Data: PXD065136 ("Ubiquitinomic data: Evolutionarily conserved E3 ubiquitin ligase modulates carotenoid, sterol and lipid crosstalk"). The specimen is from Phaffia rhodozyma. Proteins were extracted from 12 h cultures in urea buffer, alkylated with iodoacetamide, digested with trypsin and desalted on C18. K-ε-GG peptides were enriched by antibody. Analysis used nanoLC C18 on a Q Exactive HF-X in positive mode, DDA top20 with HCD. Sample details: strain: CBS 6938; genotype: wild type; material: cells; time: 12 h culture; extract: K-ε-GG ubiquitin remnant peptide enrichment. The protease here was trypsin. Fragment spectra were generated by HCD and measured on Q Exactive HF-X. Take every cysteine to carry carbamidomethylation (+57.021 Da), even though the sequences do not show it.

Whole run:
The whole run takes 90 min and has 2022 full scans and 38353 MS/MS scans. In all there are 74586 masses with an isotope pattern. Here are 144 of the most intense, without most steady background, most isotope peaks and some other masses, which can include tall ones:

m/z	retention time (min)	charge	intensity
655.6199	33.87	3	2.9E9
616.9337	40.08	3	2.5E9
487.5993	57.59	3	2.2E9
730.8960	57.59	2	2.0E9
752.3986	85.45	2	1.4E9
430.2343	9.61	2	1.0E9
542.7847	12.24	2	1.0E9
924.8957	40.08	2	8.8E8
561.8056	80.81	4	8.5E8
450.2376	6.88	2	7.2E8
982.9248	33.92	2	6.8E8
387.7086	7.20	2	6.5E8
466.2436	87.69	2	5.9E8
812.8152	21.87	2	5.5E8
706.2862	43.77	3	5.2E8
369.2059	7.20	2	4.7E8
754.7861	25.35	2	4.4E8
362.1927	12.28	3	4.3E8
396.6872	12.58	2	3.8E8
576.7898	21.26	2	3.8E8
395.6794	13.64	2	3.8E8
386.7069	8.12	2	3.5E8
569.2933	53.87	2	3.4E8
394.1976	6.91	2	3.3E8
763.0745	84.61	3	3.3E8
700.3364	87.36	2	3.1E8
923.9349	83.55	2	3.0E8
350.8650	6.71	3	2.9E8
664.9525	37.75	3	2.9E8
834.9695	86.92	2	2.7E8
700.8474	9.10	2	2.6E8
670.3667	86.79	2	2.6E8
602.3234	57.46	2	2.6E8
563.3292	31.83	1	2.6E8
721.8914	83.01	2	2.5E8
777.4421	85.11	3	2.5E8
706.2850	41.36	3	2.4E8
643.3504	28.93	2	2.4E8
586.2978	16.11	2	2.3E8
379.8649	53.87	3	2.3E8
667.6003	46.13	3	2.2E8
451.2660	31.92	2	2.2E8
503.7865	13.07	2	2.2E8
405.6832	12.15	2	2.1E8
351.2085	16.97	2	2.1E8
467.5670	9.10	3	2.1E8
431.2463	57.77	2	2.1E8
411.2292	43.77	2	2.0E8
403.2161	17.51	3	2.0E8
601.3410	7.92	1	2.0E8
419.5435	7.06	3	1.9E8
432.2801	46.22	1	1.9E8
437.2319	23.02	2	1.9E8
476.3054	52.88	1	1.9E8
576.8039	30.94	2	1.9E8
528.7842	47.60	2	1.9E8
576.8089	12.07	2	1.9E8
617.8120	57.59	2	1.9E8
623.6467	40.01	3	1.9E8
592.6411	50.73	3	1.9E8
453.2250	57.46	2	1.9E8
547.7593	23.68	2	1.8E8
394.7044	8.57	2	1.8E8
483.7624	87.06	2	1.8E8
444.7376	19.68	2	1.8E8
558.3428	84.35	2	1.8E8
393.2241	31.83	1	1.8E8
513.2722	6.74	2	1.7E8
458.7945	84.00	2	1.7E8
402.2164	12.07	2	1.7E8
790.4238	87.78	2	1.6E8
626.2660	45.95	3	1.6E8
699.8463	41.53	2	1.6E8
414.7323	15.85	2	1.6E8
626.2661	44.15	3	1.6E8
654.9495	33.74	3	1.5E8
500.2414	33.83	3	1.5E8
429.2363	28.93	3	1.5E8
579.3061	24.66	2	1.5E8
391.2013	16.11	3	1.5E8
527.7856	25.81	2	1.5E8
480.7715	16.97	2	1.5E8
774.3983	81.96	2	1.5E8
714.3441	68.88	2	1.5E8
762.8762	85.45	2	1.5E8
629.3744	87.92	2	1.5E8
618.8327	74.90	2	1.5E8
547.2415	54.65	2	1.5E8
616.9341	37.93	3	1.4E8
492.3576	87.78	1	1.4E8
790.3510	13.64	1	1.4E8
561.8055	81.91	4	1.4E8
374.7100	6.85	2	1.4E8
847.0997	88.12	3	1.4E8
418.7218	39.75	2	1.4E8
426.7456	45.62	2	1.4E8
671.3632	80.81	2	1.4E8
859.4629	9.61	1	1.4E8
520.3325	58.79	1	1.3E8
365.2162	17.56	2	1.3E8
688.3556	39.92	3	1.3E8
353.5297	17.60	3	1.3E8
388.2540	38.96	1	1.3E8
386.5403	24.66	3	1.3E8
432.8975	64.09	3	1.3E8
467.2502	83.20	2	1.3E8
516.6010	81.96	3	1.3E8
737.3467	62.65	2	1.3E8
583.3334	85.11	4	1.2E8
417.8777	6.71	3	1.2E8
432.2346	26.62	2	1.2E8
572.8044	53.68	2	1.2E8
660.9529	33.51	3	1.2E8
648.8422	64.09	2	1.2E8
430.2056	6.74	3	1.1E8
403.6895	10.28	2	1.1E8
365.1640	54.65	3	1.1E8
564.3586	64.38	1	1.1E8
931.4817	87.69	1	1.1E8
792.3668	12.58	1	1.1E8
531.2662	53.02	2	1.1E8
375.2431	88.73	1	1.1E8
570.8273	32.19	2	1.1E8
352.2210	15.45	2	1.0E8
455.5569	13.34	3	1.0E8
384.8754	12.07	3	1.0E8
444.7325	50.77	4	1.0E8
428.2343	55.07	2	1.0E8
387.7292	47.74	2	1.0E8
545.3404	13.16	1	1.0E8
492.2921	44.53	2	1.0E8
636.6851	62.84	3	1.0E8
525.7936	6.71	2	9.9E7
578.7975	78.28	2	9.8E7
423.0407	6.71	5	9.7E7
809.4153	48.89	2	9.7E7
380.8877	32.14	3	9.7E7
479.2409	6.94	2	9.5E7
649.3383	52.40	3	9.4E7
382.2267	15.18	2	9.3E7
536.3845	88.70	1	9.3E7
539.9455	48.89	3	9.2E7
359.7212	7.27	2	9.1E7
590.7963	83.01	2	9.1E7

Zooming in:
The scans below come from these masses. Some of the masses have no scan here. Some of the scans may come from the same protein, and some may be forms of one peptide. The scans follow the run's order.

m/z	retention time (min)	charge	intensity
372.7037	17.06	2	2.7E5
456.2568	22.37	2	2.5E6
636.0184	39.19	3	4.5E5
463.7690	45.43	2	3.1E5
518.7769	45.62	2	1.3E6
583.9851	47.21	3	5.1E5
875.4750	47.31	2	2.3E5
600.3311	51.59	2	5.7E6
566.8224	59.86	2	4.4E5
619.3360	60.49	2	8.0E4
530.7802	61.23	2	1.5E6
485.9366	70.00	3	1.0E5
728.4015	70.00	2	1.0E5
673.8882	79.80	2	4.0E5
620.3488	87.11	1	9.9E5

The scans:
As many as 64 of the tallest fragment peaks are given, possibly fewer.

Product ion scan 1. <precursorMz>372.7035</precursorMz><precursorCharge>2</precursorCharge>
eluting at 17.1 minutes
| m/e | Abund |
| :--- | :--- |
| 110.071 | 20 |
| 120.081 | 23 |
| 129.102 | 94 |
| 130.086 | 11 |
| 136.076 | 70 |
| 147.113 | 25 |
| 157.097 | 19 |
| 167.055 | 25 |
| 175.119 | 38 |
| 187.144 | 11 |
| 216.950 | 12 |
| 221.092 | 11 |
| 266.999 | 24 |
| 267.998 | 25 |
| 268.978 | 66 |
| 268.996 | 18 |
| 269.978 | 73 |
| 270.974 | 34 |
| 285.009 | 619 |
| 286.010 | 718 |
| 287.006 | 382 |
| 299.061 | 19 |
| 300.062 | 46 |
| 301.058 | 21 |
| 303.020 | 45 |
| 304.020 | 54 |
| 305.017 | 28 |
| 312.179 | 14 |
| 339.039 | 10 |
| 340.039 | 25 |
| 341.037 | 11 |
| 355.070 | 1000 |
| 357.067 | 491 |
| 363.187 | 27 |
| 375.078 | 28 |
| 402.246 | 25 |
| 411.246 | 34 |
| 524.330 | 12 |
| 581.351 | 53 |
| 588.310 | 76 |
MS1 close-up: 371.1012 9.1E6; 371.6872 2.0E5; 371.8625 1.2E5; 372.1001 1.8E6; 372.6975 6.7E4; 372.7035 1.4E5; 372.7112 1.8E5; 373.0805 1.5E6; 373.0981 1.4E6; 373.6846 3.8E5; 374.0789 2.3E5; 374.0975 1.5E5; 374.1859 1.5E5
Ranked matches: no peptide assigned

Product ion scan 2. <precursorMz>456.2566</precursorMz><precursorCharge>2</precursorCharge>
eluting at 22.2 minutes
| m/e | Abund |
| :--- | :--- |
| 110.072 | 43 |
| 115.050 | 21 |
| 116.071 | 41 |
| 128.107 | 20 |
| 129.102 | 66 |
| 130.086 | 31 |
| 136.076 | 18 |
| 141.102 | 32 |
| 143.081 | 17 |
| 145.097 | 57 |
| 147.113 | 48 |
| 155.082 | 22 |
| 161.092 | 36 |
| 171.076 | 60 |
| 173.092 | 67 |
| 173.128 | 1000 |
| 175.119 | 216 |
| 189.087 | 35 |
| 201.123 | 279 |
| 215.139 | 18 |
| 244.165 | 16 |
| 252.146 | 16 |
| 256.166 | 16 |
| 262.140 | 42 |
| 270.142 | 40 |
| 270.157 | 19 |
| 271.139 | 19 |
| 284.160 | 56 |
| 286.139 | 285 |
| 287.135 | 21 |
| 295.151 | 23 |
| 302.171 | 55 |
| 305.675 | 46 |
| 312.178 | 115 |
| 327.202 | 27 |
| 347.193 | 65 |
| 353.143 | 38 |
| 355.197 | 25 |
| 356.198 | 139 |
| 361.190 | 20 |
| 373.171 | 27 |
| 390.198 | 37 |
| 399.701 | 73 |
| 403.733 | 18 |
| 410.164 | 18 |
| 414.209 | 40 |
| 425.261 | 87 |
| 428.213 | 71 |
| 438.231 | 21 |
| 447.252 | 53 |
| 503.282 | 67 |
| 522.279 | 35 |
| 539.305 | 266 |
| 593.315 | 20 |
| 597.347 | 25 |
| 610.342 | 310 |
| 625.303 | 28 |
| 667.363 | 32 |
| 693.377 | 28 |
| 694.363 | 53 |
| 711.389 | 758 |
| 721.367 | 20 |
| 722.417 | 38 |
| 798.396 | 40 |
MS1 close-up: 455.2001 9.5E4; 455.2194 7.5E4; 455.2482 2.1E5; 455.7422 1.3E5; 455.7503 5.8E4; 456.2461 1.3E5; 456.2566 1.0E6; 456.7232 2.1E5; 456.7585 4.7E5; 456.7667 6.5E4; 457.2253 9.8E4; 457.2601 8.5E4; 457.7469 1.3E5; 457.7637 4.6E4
Ranked matches:
1. SLTANIHR, probability 99%
Source protein: Nucleolar protein 2 (A0A0F7SMA3, Phaffia rhodozyma)
Matched peaks: immonium H at 110.072, internal TA-CO at 145.097, internal TA-H2O at 155.082, internal TA at 173.092, a2 at 173.128, y1 at 175.119, b2 at 201.123, internal LT at 215.139, y4²⁺ at 270.157, b3-H2O at 284.160, internal TAN at 287.135, y2-NH3 at 295.151, b3 at 302.171, y5²⁺ at 305.675, y2 at 312.178, y6-H2O²⁺ at 347.193, b4-H2O at 355.197, y6²⁺ at 356.198, y7-H2O²⁺ at 403.733, y3 at 425.261, p-H2O²⁺ at 447.252, y4-NH3 at 522.279, y4 at 539.305, y5-NH3 at 593.315, y5 at 610.342, y6-H2O at 693.377, y6-NH3 at 694.363, y6 at 711.389

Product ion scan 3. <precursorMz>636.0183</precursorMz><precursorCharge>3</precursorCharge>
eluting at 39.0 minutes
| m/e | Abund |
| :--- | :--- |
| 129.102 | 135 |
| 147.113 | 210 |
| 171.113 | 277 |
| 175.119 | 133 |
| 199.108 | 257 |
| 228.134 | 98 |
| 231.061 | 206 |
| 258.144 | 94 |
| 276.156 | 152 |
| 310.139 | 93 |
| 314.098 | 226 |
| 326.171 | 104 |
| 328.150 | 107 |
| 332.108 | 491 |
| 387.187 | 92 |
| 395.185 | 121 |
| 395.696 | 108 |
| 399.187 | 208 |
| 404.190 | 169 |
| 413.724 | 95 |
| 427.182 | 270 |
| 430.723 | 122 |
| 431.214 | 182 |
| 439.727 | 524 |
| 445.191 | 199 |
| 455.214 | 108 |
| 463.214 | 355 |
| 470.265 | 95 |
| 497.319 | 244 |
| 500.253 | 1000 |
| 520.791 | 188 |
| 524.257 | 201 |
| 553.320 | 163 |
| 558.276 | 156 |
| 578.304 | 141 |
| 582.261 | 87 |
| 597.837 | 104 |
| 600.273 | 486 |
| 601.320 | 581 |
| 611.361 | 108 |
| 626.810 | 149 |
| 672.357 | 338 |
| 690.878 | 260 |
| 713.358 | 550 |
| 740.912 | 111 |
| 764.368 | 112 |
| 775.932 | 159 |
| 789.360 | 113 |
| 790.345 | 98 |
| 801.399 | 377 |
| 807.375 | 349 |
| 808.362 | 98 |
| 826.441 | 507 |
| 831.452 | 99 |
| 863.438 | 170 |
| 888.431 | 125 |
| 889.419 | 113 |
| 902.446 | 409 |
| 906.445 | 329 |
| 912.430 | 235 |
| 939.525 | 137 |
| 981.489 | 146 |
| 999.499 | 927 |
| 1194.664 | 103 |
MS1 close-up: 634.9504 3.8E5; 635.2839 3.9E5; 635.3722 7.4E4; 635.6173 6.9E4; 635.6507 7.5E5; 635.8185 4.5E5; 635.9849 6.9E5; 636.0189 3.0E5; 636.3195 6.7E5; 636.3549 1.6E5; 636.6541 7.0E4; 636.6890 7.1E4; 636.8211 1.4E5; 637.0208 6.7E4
Ranked matches:
1. LNQAVWGQGVK[+114.0429]NPPKR, probability 85%
Source protein: 60s ribosomal protein l31 (A0A0F7SMD5, Phaffia rhodozyma)
Matched peaks: y1 at 175.119, b2 at 228.134, y4 at 497.319, y10²⁺ at 597.837, y5 at 611.361, y11²⁺ at 690.878, y13²⁺ at 775.932, y14-NH3²⁺ at 831.452, y10 at 1194.664
Probable co-eluting peptide: DDTLLLHGSGDK, charge 2, m/z 635.82; its peaks: y1 at 147.113, b2 at 231.061, b3 at 332.108, b4 at 445.191, y5 at 463.214, b5 at 558.276, y6 at 600.273, y7 at 713.358, y8 at 826.441, y9 at 939.525

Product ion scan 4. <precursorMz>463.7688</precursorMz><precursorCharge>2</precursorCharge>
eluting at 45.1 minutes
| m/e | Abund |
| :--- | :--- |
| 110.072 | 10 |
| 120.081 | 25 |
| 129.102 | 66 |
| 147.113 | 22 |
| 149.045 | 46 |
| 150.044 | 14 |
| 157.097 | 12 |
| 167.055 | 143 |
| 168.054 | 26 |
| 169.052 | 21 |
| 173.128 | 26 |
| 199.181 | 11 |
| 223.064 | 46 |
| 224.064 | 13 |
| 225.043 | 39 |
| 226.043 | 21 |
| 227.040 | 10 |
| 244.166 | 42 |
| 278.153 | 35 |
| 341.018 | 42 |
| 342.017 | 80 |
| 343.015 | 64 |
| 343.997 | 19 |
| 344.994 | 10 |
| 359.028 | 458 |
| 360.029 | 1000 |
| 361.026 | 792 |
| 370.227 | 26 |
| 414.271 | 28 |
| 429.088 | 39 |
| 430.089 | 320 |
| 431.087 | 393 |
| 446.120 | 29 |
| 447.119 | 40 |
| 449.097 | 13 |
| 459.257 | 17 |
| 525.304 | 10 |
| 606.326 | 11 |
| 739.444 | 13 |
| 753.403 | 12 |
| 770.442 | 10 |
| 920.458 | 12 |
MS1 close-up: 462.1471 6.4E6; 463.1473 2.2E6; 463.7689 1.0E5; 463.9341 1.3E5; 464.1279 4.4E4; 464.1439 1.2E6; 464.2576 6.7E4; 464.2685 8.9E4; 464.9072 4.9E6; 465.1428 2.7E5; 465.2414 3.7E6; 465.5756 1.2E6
Ranked matches:
1. GVNLEPIGK, probability 90%
Source protein: Nucleolar protein 2 (A0A0F7SMA3, Phaffia rhodozyma)
Matched peaks: a2 at 129.102, y1 at 147.113, b2 at 157.097, y4 at 414.271, y5-H2O at 525.304, y7-NH3 at 753.403, y7 at 770.442

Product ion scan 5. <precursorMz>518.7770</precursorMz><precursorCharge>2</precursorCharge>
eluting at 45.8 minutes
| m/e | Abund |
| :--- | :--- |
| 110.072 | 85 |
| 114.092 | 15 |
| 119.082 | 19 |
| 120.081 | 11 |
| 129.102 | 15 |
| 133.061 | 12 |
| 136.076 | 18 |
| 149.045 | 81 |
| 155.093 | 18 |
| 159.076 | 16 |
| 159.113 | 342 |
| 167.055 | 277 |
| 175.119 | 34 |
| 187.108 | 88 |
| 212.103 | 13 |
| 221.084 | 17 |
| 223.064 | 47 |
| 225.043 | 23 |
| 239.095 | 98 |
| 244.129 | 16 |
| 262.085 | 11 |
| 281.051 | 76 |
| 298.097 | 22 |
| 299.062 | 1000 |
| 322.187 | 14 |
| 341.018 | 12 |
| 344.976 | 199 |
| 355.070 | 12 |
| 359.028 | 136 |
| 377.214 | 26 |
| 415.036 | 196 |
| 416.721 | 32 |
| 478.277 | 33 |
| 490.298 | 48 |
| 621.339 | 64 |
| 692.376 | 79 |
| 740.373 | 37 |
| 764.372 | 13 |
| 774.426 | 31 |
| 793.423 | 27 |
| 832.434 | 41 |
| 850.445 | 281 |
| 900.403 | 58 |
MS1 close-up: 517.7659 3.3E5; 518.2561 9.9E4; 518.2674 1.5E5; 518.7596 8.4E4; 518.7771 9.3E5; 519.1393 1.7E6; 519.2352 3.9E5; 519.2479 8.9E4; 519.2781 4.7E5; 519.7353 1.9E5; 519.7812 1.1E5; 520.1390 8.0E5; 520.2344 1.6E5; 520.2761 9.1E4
Ranked matches:
1. SVGTAMLTTR, probability 99%
Source protein: Pyridoxamine 5'-phosphate oxidase-like, FMN-binding domain (A0A0F7SP22, Phaffia rhodozyma)
Matched peaks: a2 at 159.113, y1 at 175.119, b2 at 187.108, b3 at 244.129, y3 at 377.214, y8-H2O²⁺ at 416.721, y4 at 490.298, y5 at 621.339, y6 at 692.376, y7 at 793.423, y8-H2O at 832.434, y8 at 850.445

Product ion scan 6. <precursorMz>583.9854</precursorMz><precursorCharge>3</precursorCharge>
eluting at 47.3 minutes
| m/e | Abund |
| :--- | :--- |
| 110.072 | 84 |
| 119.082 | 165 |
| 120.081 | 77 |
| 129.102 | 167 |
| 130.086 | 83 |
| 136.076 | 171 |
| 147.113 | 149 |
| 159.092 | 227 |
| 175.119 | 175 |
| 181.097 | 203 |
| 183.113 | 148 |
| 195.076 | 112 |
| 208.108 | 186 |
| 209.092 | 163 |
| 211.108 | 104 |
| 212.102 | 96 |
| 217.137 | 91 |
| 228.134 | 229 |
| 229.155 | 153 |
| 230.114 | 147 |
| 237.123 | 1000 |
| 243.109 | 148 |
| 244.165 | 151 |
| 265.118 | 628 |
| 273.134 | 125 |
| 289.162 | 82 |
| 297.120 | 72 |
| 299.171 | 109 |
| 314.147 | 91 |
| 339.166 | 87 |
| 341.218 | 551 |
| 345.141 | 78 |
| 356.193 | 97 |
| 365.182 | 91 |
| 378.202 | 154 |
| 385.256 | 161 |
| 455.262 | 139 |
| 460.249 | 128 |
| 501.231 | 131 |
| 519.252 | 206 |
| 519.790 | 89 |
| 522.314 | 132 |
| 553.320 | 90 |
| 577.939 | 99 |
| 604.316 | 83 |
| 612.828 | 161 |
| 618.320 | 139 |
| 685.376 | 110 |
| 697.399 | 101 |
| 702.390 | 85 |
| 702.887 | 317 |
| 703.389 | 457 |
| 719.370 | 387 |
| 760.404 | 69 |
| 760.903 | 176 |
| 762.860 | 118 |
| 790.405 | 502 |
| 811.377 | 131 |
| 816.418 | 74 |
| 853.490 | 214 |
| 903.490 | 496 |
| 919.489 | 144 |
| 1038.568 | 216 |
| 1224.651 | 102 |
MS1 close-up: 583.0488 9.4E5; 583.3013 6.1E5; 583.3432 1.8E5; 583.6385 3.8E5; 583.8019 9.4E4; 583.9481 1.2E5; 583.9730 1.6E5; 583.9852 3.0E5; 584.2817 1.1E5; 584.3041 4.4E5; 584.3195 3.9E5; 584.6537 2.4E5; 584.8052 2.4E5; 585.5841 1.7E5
Compared with scan 3, this peptide measures about 156.10 Da lighter. Recurring here: that scan's b2. Shifted by that mass, divided by the ion's charge: that scan's y4 to 341.218 (y3 here), y5 to 455.262 (y4 here), y10 to 1038.568 (y9 here), y10²⁺ to 519.790 (y9²⁺ here), y11²⁺ to 612.828 (y10²⁺ here).
Ranked matches:
1. LNQAVWGQGVK[+114.0429]NPPK, probability 99%
Source protein: 60s ribosomal protein l31 (A0A0F7SMD5, Phaffia rhodozyma)
Matched peaks: y1-H2O at 129.102, y1-NH3 at 130.086, y1 at 147.113, immonium W at 159.092, b2-NH3 at 211.108, b2 at 228.134, internal GQG at 243.109, y2 at 244.165, internal QAV at 299.171, internal NQA at 314.147, b3-NH3 at 339.166, y3 at 341.218, b3 at 356.193, y4 at 455.262, y9²⁺ at 519.790, y10-NH3²⁺ at 604.316, y10²⁺ at 612.828, y5 at 697.399, y7 at 853.490, y9 at 1038.568, y10 at 1224.651
Probable co-eluting peptide: TYLATVTENR, charge 2, m/z 584.30; its peaks: y1 at 175.119, b2 at 265.118, y2 at 289.162, b3 at 378.202, y4 at 519.252, y5 at 618.320, y6 at 719.370, y7 at 790.405, y8 at 903.490

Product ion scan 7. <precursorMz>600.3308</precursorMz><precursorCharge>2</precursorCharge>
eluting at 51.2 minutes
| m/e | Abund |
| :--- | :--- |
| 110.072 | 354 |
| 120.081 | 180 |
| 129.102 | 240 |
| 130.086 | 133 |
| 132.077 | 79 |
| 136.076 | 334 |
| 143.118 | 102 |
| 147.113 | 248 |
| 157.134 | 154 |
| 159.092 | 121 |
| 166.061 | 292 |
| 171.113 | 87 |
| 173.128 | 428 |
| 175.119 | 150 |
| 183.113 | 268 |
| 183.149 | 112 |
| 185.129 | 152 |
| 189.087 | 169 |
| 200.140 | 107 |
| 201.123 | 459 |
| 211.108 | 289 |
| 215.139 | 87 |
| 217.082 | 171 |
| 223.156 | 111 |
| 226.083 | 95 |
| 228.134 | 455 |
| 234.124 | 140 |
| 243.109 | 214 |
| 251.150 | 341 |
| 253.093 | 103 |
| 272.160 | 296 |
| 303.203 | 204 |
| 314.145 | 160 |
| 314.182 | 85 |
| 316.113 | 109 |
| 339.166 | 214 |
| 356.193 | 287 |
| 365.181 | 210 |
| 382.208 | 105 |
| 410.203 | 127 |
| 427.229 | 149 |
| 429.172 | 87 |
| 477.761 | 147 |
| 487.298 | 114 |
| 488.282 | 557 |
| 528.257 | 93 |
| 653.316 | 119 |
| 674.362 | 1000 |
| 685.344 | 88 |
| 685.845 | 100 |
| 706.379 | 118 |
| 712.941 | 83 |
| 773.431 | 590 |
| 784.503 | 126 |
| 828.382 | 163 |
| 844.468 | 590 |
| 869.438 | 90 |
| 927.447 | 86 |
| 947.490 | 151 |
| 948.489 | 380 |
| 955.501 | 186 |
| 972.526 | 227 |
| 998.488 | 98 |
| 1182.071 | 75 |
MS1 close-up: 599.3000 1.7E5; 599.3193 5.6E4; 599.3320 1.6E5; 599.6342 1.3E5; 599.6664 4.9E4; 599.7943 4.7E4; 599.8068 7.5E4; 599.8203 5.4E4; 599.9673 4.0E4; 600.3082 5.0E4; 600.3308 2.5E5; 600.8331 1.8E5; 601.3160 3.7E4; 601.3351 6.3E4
Compared with scan 6, this peptide measures about 550.29 Da lighter. The peaks in common include that scan's b2, b3 and y1. Moved by the same mass: that scan's y7 to 303.203 (y3 here), y9 to 488.282 (y5 here), y10 to 674.362 (y6 here).
Ranked matches:
1. LNQAVWGQGVK, probability 99%
Source protein: 60s ribosomal protein l31 (A0A0F7SMD5, Phaffia rhodozyma)
Matched peaks: y1-H2O at 129.102, y1-NH3 at 130.086, internal AV-CO at 143.118, y1 at 147.113, immonium W at 159.092, internal AV at 171.113, a2 at 200.140, b2-NH3 at 211.108, b2 at 228.134, internal NQ at 243.109, y3 at 303.203, internal NQA at 314.145, b3-NH3 at 339.166, b3 at 356.193, b4-NH3 at 410.203, b4 at 427.229, y5 at 488.282, y6 at 674.362, y7 at 773.431, y8 at 844.468, y9-NH3 at 955.501, y9 at 972.526

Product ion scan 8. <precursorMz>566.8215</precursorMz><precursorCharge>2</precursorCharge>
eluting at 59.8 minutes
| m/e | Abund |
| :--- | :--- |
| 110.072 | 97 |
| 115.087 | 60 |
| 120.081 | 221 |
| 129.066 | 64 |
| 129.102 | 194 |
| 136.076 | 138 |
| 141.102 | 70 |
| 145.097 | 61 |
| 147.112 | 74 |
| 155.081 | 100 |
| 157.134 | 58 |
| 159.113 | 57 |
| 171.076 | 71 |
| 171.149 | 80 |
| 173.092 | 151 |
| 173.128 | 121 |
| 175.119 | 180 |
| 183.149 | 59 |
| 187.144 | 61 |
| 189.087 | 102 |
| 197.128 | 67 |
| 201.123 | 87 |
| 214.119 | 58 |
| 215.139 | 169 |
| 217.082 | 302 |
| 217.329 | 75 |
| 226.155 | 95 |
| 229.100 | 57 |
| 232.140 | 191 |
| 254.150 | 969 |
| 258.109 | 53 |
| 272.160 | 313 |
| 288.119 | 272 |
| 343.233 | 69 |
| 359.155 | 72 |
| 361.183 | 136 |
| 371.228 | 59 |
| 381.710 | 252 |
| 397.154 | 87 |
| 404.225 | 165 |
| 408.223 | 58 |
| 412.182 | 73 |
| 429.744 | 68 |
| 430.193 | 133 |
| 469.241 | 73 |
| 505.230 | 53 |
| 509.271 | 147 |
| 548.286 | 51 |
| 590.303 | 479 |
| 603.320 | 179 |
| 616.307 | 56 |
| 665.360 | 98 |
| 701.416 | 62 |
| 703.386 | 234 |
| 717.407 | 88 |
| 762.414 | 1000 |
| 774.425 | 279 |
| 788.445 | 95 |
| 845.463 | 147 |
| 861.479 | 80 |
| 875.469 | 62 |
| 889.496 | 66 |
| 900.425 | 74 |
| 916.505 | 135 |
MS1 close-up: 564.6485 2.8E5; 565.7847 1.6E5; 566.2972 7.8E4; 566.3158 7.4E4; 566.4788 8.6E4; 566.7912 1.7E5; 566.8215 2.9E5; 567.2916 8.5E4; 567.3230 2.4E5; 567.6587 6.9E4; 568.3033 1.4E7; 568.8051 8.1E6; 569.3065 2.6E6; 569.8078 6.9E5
Ranked matches:
1. ATVVPGVTNFK, probability 99%
Source protein: 60s ribosomal protein l31 (A0A0F7SMD5, Phaffia rhodozyma)
Matched peaks: immonium F at 120.081, y1-H2O at 129.102, a2 at 145.097, y1 at 147.112, b2-H2O at 155.081, b2 at 173.092, b3-H2O at 254.150, b3 at 272.160, a4 at 343.233, b4 at 371.228, y7²⁺ at 381.710, y3 at 408.223, internal PGVTN at 469.241, y4 at 509.271, internal PGVTNF at 616.307, y6 at 665.360, y7 at 762.414, y8 at 861.479

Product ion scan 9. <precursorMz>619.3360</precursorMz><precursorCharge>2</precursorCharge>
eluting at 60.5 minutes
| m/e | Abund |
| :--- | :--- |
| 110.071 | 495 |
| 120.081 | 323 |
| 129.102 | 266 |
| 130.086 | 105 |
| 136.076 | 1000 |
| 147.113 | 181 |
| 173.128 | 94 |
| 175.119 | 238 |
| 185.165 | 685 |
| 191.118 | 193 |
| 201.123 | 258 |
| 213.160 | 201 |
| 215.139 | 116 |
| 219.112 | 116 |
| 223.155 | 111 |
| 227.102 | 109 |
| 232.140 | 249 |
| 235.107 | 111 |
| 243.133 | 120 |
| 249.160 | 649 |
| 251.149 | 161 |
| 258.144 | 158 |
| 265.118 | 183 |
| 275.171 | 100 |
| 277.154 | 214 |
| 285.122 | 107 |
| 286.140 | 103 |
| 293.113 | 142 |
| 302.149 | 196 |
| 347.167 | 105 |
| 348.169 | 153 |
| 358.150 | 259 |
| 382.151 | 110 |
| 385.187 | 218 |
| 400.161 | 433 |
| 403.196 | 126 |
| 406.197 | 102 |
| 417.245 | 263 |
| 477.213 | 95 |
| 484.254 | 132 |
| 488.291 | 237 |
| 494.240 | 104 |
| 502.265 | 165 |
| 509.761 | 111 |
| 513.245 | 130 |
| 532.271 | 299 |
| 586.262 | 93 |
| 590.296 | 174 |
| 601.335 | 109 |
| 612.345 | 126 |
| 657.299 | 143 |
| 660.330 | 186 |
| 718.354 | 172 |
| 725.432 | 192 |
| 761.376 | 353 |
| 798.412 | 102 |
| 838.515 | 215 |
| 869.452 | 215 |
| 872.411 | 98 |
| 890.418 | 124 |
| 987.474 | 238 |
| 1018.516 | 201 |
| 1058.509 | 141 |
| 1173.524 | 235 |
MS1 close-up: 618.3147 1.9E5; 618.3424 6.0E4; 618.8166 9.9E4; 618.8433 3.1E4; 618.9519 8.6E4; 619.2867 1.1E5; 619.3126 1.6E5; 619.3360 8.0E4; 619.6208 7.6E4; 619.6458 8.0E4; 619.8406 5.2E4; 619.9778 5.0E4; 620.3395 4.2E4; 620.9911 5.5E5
Ranked matches:
1. DFHLLSHLQK, probability 99%
Source protein: Nucleolar protein 2 (A0A0F7SMA3, Phaffia rhodozyma)
Matched peaks: immonium H at 110.071, immonium F at 120.081, y1-H2O at 129.102, y1-NH3 at 130.086, y1 at 147.113, a2 at 235.107, y2-NH3 at 258.144, y2 at 275.171, b3-H2O at 382.151, b3 at 400.161, y8²⁺ at 488.291, b4 at 513.245, y5 at 612.345, y6 at 725.432, y7 at 838.515
Probable co-eluting peptide: IVYGHLDAPETQDIER, charge 3, m/z 619.31; its peaks: y1 at 175.119, b2 at 213.160, y3 at 417.245, y4 at 532.271, y5 at 660.330, y6 at 761.376, b7 at 798.412, b8 at 869.452, y7 at 890.418, y8 at 987.474, y9 at 1058.509

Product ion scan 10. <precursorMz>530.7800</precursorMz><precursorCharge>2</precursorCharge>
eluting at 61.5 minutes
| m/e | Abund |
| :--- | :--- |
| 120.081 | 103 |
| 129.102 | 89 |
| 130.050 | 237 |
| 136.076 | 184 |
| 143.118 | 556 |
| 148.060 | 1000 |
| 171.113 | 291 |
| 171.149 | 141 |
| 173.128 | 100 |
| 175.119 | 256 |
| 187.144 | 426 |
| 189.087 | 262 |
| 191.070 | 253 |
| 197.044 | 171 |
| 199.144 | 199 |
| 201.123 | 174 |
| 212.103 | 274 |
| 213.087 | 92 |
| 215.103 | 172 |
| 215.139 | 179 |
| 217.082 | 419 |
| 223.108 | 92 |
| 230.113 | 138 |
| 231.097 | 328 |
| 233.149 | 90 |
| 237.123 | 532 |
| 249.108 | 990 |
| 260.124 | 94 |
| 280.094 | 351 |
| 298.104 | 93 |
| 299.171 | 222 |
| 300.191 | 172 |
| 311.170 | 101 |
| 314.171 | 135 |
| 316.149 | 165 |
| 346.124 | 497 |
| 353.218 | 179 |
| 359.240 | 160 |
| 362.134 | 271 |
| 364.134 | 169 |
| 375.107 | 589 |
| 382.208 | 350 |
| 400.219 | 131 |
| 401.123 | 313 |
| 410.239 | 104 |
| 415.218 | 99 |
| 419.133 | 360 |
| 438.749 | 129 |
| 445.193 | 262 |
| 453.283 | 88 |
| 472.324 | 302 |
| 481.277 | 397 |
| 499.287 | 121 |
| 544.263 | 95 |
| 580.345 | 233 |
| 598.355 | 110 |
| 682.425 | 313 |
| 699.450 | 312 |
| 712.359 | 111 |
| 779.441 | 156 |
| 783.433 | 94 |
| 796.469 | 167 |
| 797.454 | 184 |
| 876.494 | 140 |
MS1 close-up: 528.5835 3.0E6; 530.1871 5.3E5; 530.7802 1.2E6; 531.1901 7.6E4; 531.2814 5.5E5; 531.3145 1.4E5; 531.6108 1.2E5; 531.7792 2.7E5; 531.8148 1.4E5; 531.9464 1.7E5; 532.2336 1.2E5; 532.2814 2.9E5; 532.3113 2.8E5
Ranked matches:
1. GLQTVVVDTE, probability 99%
Source protein: 60s ribosomal protein l31 (A0A0F7SMD5, Phaffia rhodozyma)
Matched peaks: y1-H2O at 130.050, a2 at 143.118, y1 at 148.060, b2 at 171.113, y2-H2O at 231.097, y2 at 249.108, b3 at 299.171, internal TVV at 300.191, internal VVD at 314.171, internal VDT at 316.149, y3-H2O at 346.124, y3 at 364.134, b4-H2O at 382.208, b4 at 400.219, internal VVDT at 415.218, y4-H2O at 445.193, b5-H2O at 481.277, b5 at 499.287, y5-H2O at 544.263, b6-H2O at 580.345, b6 at 598.355

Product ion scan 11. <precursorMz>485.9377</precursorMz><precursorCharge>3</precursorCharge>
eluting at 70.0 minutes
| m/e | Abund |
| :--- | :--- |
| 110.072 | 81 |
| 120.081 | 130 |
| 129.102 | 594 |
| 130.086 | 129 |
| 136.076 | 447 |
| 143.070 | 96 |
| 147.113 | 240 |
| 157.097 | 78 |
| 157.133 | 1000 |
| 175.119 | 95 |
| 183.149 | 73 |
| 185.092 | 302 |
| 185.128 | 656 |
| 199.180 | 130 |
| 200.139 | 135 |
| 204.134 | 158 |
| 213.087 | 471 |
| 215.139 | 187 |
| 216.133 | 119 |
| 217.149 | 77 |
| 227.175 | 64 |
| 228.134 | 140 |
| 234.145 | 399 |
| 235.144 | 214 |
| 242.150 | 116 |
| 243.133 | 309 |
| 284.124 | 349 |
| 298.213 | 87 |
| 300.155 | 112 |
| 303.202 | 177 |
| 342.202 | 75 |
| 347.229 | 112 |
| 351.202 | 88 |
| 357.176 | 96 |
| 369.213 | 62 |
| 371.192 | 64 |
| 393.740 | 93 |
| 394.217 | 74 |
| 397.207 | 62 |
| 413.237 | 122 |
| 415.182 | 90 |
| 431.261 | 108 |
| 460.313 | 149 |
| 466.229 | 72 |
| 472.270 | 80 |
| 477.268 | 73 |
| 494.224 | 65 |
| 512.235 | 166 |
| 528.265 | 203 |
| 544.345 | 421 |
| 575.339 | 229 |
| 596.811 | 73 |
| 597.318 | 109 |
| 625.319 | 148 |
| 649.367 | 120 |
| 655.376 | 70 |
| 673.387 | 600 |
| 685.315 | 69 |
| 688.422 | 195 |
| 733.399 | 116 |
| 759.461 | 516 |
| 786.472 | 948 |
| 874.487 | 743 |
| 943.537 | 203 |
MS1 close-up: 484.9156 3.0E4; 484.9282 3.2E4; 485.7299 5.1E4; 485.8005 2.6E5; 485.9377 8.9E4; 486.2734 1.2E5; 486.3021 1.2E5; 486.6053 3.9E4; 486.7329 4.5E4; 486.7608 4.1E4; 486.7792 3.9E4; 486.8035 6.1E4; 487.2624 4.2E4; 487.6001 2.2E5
Relative to scan 4, the neutral mass is about 529.27 Da heavier. Recurring here: that scan's b2 and y1. Shifted by that mass: that scan's y4 to 943.537 (y7 here).
Ranked matches:
1. GVNLEPIGK[+114.0429]WTK, probability 90%
Source protein: Nucleolar protein 2 (A0A0F7SMA3, Phaffia rhodozyma)
Matched peaks: a2 at 129.102, y1-NH3 at 130.086, y1 at 147.113, b2 at 157.097, y7²⁺ at 472.270, y5 at 733.399, y7 at 943.537

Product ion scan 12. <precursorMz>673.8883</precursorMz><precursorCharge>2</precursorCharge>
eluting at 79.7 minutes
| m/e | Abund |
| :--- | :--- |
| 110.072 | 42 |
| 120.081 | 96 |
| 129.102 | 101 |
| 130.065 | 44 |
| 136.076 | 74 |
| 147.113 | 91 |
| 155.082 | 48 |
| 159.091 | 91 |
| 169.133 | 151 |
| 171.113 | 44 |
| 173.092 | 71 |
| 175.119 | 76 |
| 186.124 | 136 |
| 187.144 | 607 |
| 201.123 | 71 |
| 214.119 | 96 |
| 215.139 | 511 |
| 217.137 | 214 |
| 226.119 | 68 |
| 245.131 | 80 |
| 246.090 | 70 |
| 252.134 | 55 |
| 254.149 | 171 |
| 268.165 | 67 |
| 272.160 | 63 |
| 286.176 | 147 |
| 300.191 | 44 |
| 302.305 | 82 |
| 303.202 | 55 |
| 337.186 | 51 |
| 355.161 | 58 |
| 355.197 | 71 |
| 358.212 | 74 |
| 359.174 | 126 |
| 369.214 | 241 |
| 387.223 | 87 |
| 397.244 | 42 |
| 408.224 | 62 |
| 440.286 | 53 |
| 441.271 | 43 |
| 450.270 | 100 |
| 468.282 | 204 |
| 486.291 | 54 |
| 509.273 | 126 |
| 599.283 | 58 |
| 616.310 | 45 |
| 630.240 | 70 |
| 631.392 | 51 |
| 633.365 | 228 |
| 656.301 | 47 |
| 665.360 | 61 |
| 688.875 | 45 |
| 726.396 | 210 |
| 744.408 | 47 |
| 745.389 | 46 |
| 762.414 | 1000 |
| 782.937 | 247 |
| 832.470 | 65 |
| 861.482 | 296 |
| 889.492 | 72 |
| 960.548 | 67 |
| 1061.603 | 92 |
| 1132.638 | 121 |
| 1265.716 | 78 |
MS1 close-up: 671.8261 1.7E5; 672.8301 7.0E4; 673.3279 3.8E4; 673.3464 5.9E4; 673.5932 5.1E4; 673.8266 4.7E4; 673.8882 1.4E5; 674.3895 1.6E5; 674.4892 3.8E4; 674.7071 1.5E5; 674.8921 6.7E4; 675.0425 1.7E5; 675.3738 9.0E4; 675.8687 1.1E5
Compared with scan 8, this peptide measures about 214.13 Da heavier. Shared peaks include scan 8's y1, y3, y4, y6, y7 and y8. Moved by the same mass: scan 8's b2 to 387.223 (b4 here), b3 to 486.291 (b5 here).
Ranked matches:
1. TLATVVPGVTNFK, probability 99%
Source protein: 60s ribosomal protein l31 (A0A0F7SMD5, Phaffia rhodozyma)
Matched peaks: immonium F at 120.081, y1-H2O at 129.102, y1 at 147.113, internal PG at 155.082, internal AT at 173.092, a2 at 187.144, internal TV at 201.123, b2 at 215.139, internal VPG at 254.149, b3-H2O at 268.165, internal ATV at 272.160, b3 at 286.176, internal TVV at 300.191, internal PGVT at 355.197, b4-H2O at 369.214, b4 at 387.223, internal TVVP at 397.244, y3 at 408.224, b5-H2O at 468.282, b5 at 486.291, y4 at 509.273, internal PGVTNF at 616.310, y6 at 665.360, y7-H2O at 744.408, y7-NH3 at 745.389, y7 at 762.414, y8 at 861.482, y9 at 960.548, y10 at 1061.603, y11 at 1132.638

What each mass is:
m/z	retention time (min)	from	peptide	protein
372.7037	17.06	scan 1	unassigned	-
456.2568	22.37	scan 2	SLTANIHR	Nucleolar protein 2 (A0A0F7SMA3)
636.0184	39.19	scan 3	LNQAVWGQGVK[+114.0429]NPPKR	60s ribosomal protein l31 (A0A0F7SMD5)
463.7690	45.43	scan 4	GVNLEPIGK	Nucleolar protein 2 (A0A0F7SMA3)
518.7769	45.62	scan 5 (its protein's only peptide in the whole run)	SVGTAMLTTR	Pyridoxamine 5'-phosphate oxidase-like, FMN-binding domain (A0A0F7SP22) (rests on one peptide)
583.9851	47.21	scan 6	LNQAVWGQGVK[+114.0429]NPPK	60s ribosomal protein l31 (A0A0F7SMD5)
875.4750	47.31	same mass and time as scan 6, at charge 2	LNQAVWGQGVK[+114.0429]NPPK	60s ribosomal protein l31 (A0A0F7SMD5)
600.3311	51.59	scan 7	LNQAVWGQGVK	60s ribosomal protein l31 (A0A0F7SMD5)
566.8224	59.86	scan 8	ATVVPGVTNFK	60s ribosomal protein l31 (A0A0F7SMD5)
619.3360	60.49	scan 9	DFHLLSHLQK	Nucleolar protein 2 (A0A0F7SMA3)
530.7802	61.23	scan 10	GLQTVVVDTE	60s ribosomal protein l31 (A0A0F7SMD5)
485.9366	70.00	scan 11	GVNLEPIGK[+114.0429]WTK	Nucleolar protein 2 (A0A0F7SMA3)
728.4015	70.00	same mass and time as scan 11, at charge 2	GVNLEPIGK[+114.0429]WTK	Nucleolar protein 2 (A0A0F7SMA3)
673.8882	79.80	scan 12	TLATVVPGVTNFK	60s ribosomal protein l31 (A0A0F7SMD5)
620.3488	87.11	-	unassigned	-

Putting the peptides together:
- Scans 2, 4, 9 and 11: 4 peptides of Nucleolar protein 2 (A0A0F7SMA3, Phaffia rhodozyma). These scans cover residues 347-358, 439-446 and 498-507 of its 694 residues.
- Scans 3, 6, 7, 8, 10 and 12: 6 peptides of 60s ribosomal protein l31 (A0A0F7SMD5, Phaffia rhodozyma). These scans cover residues 126-141 and 162-184 of its 184 residues.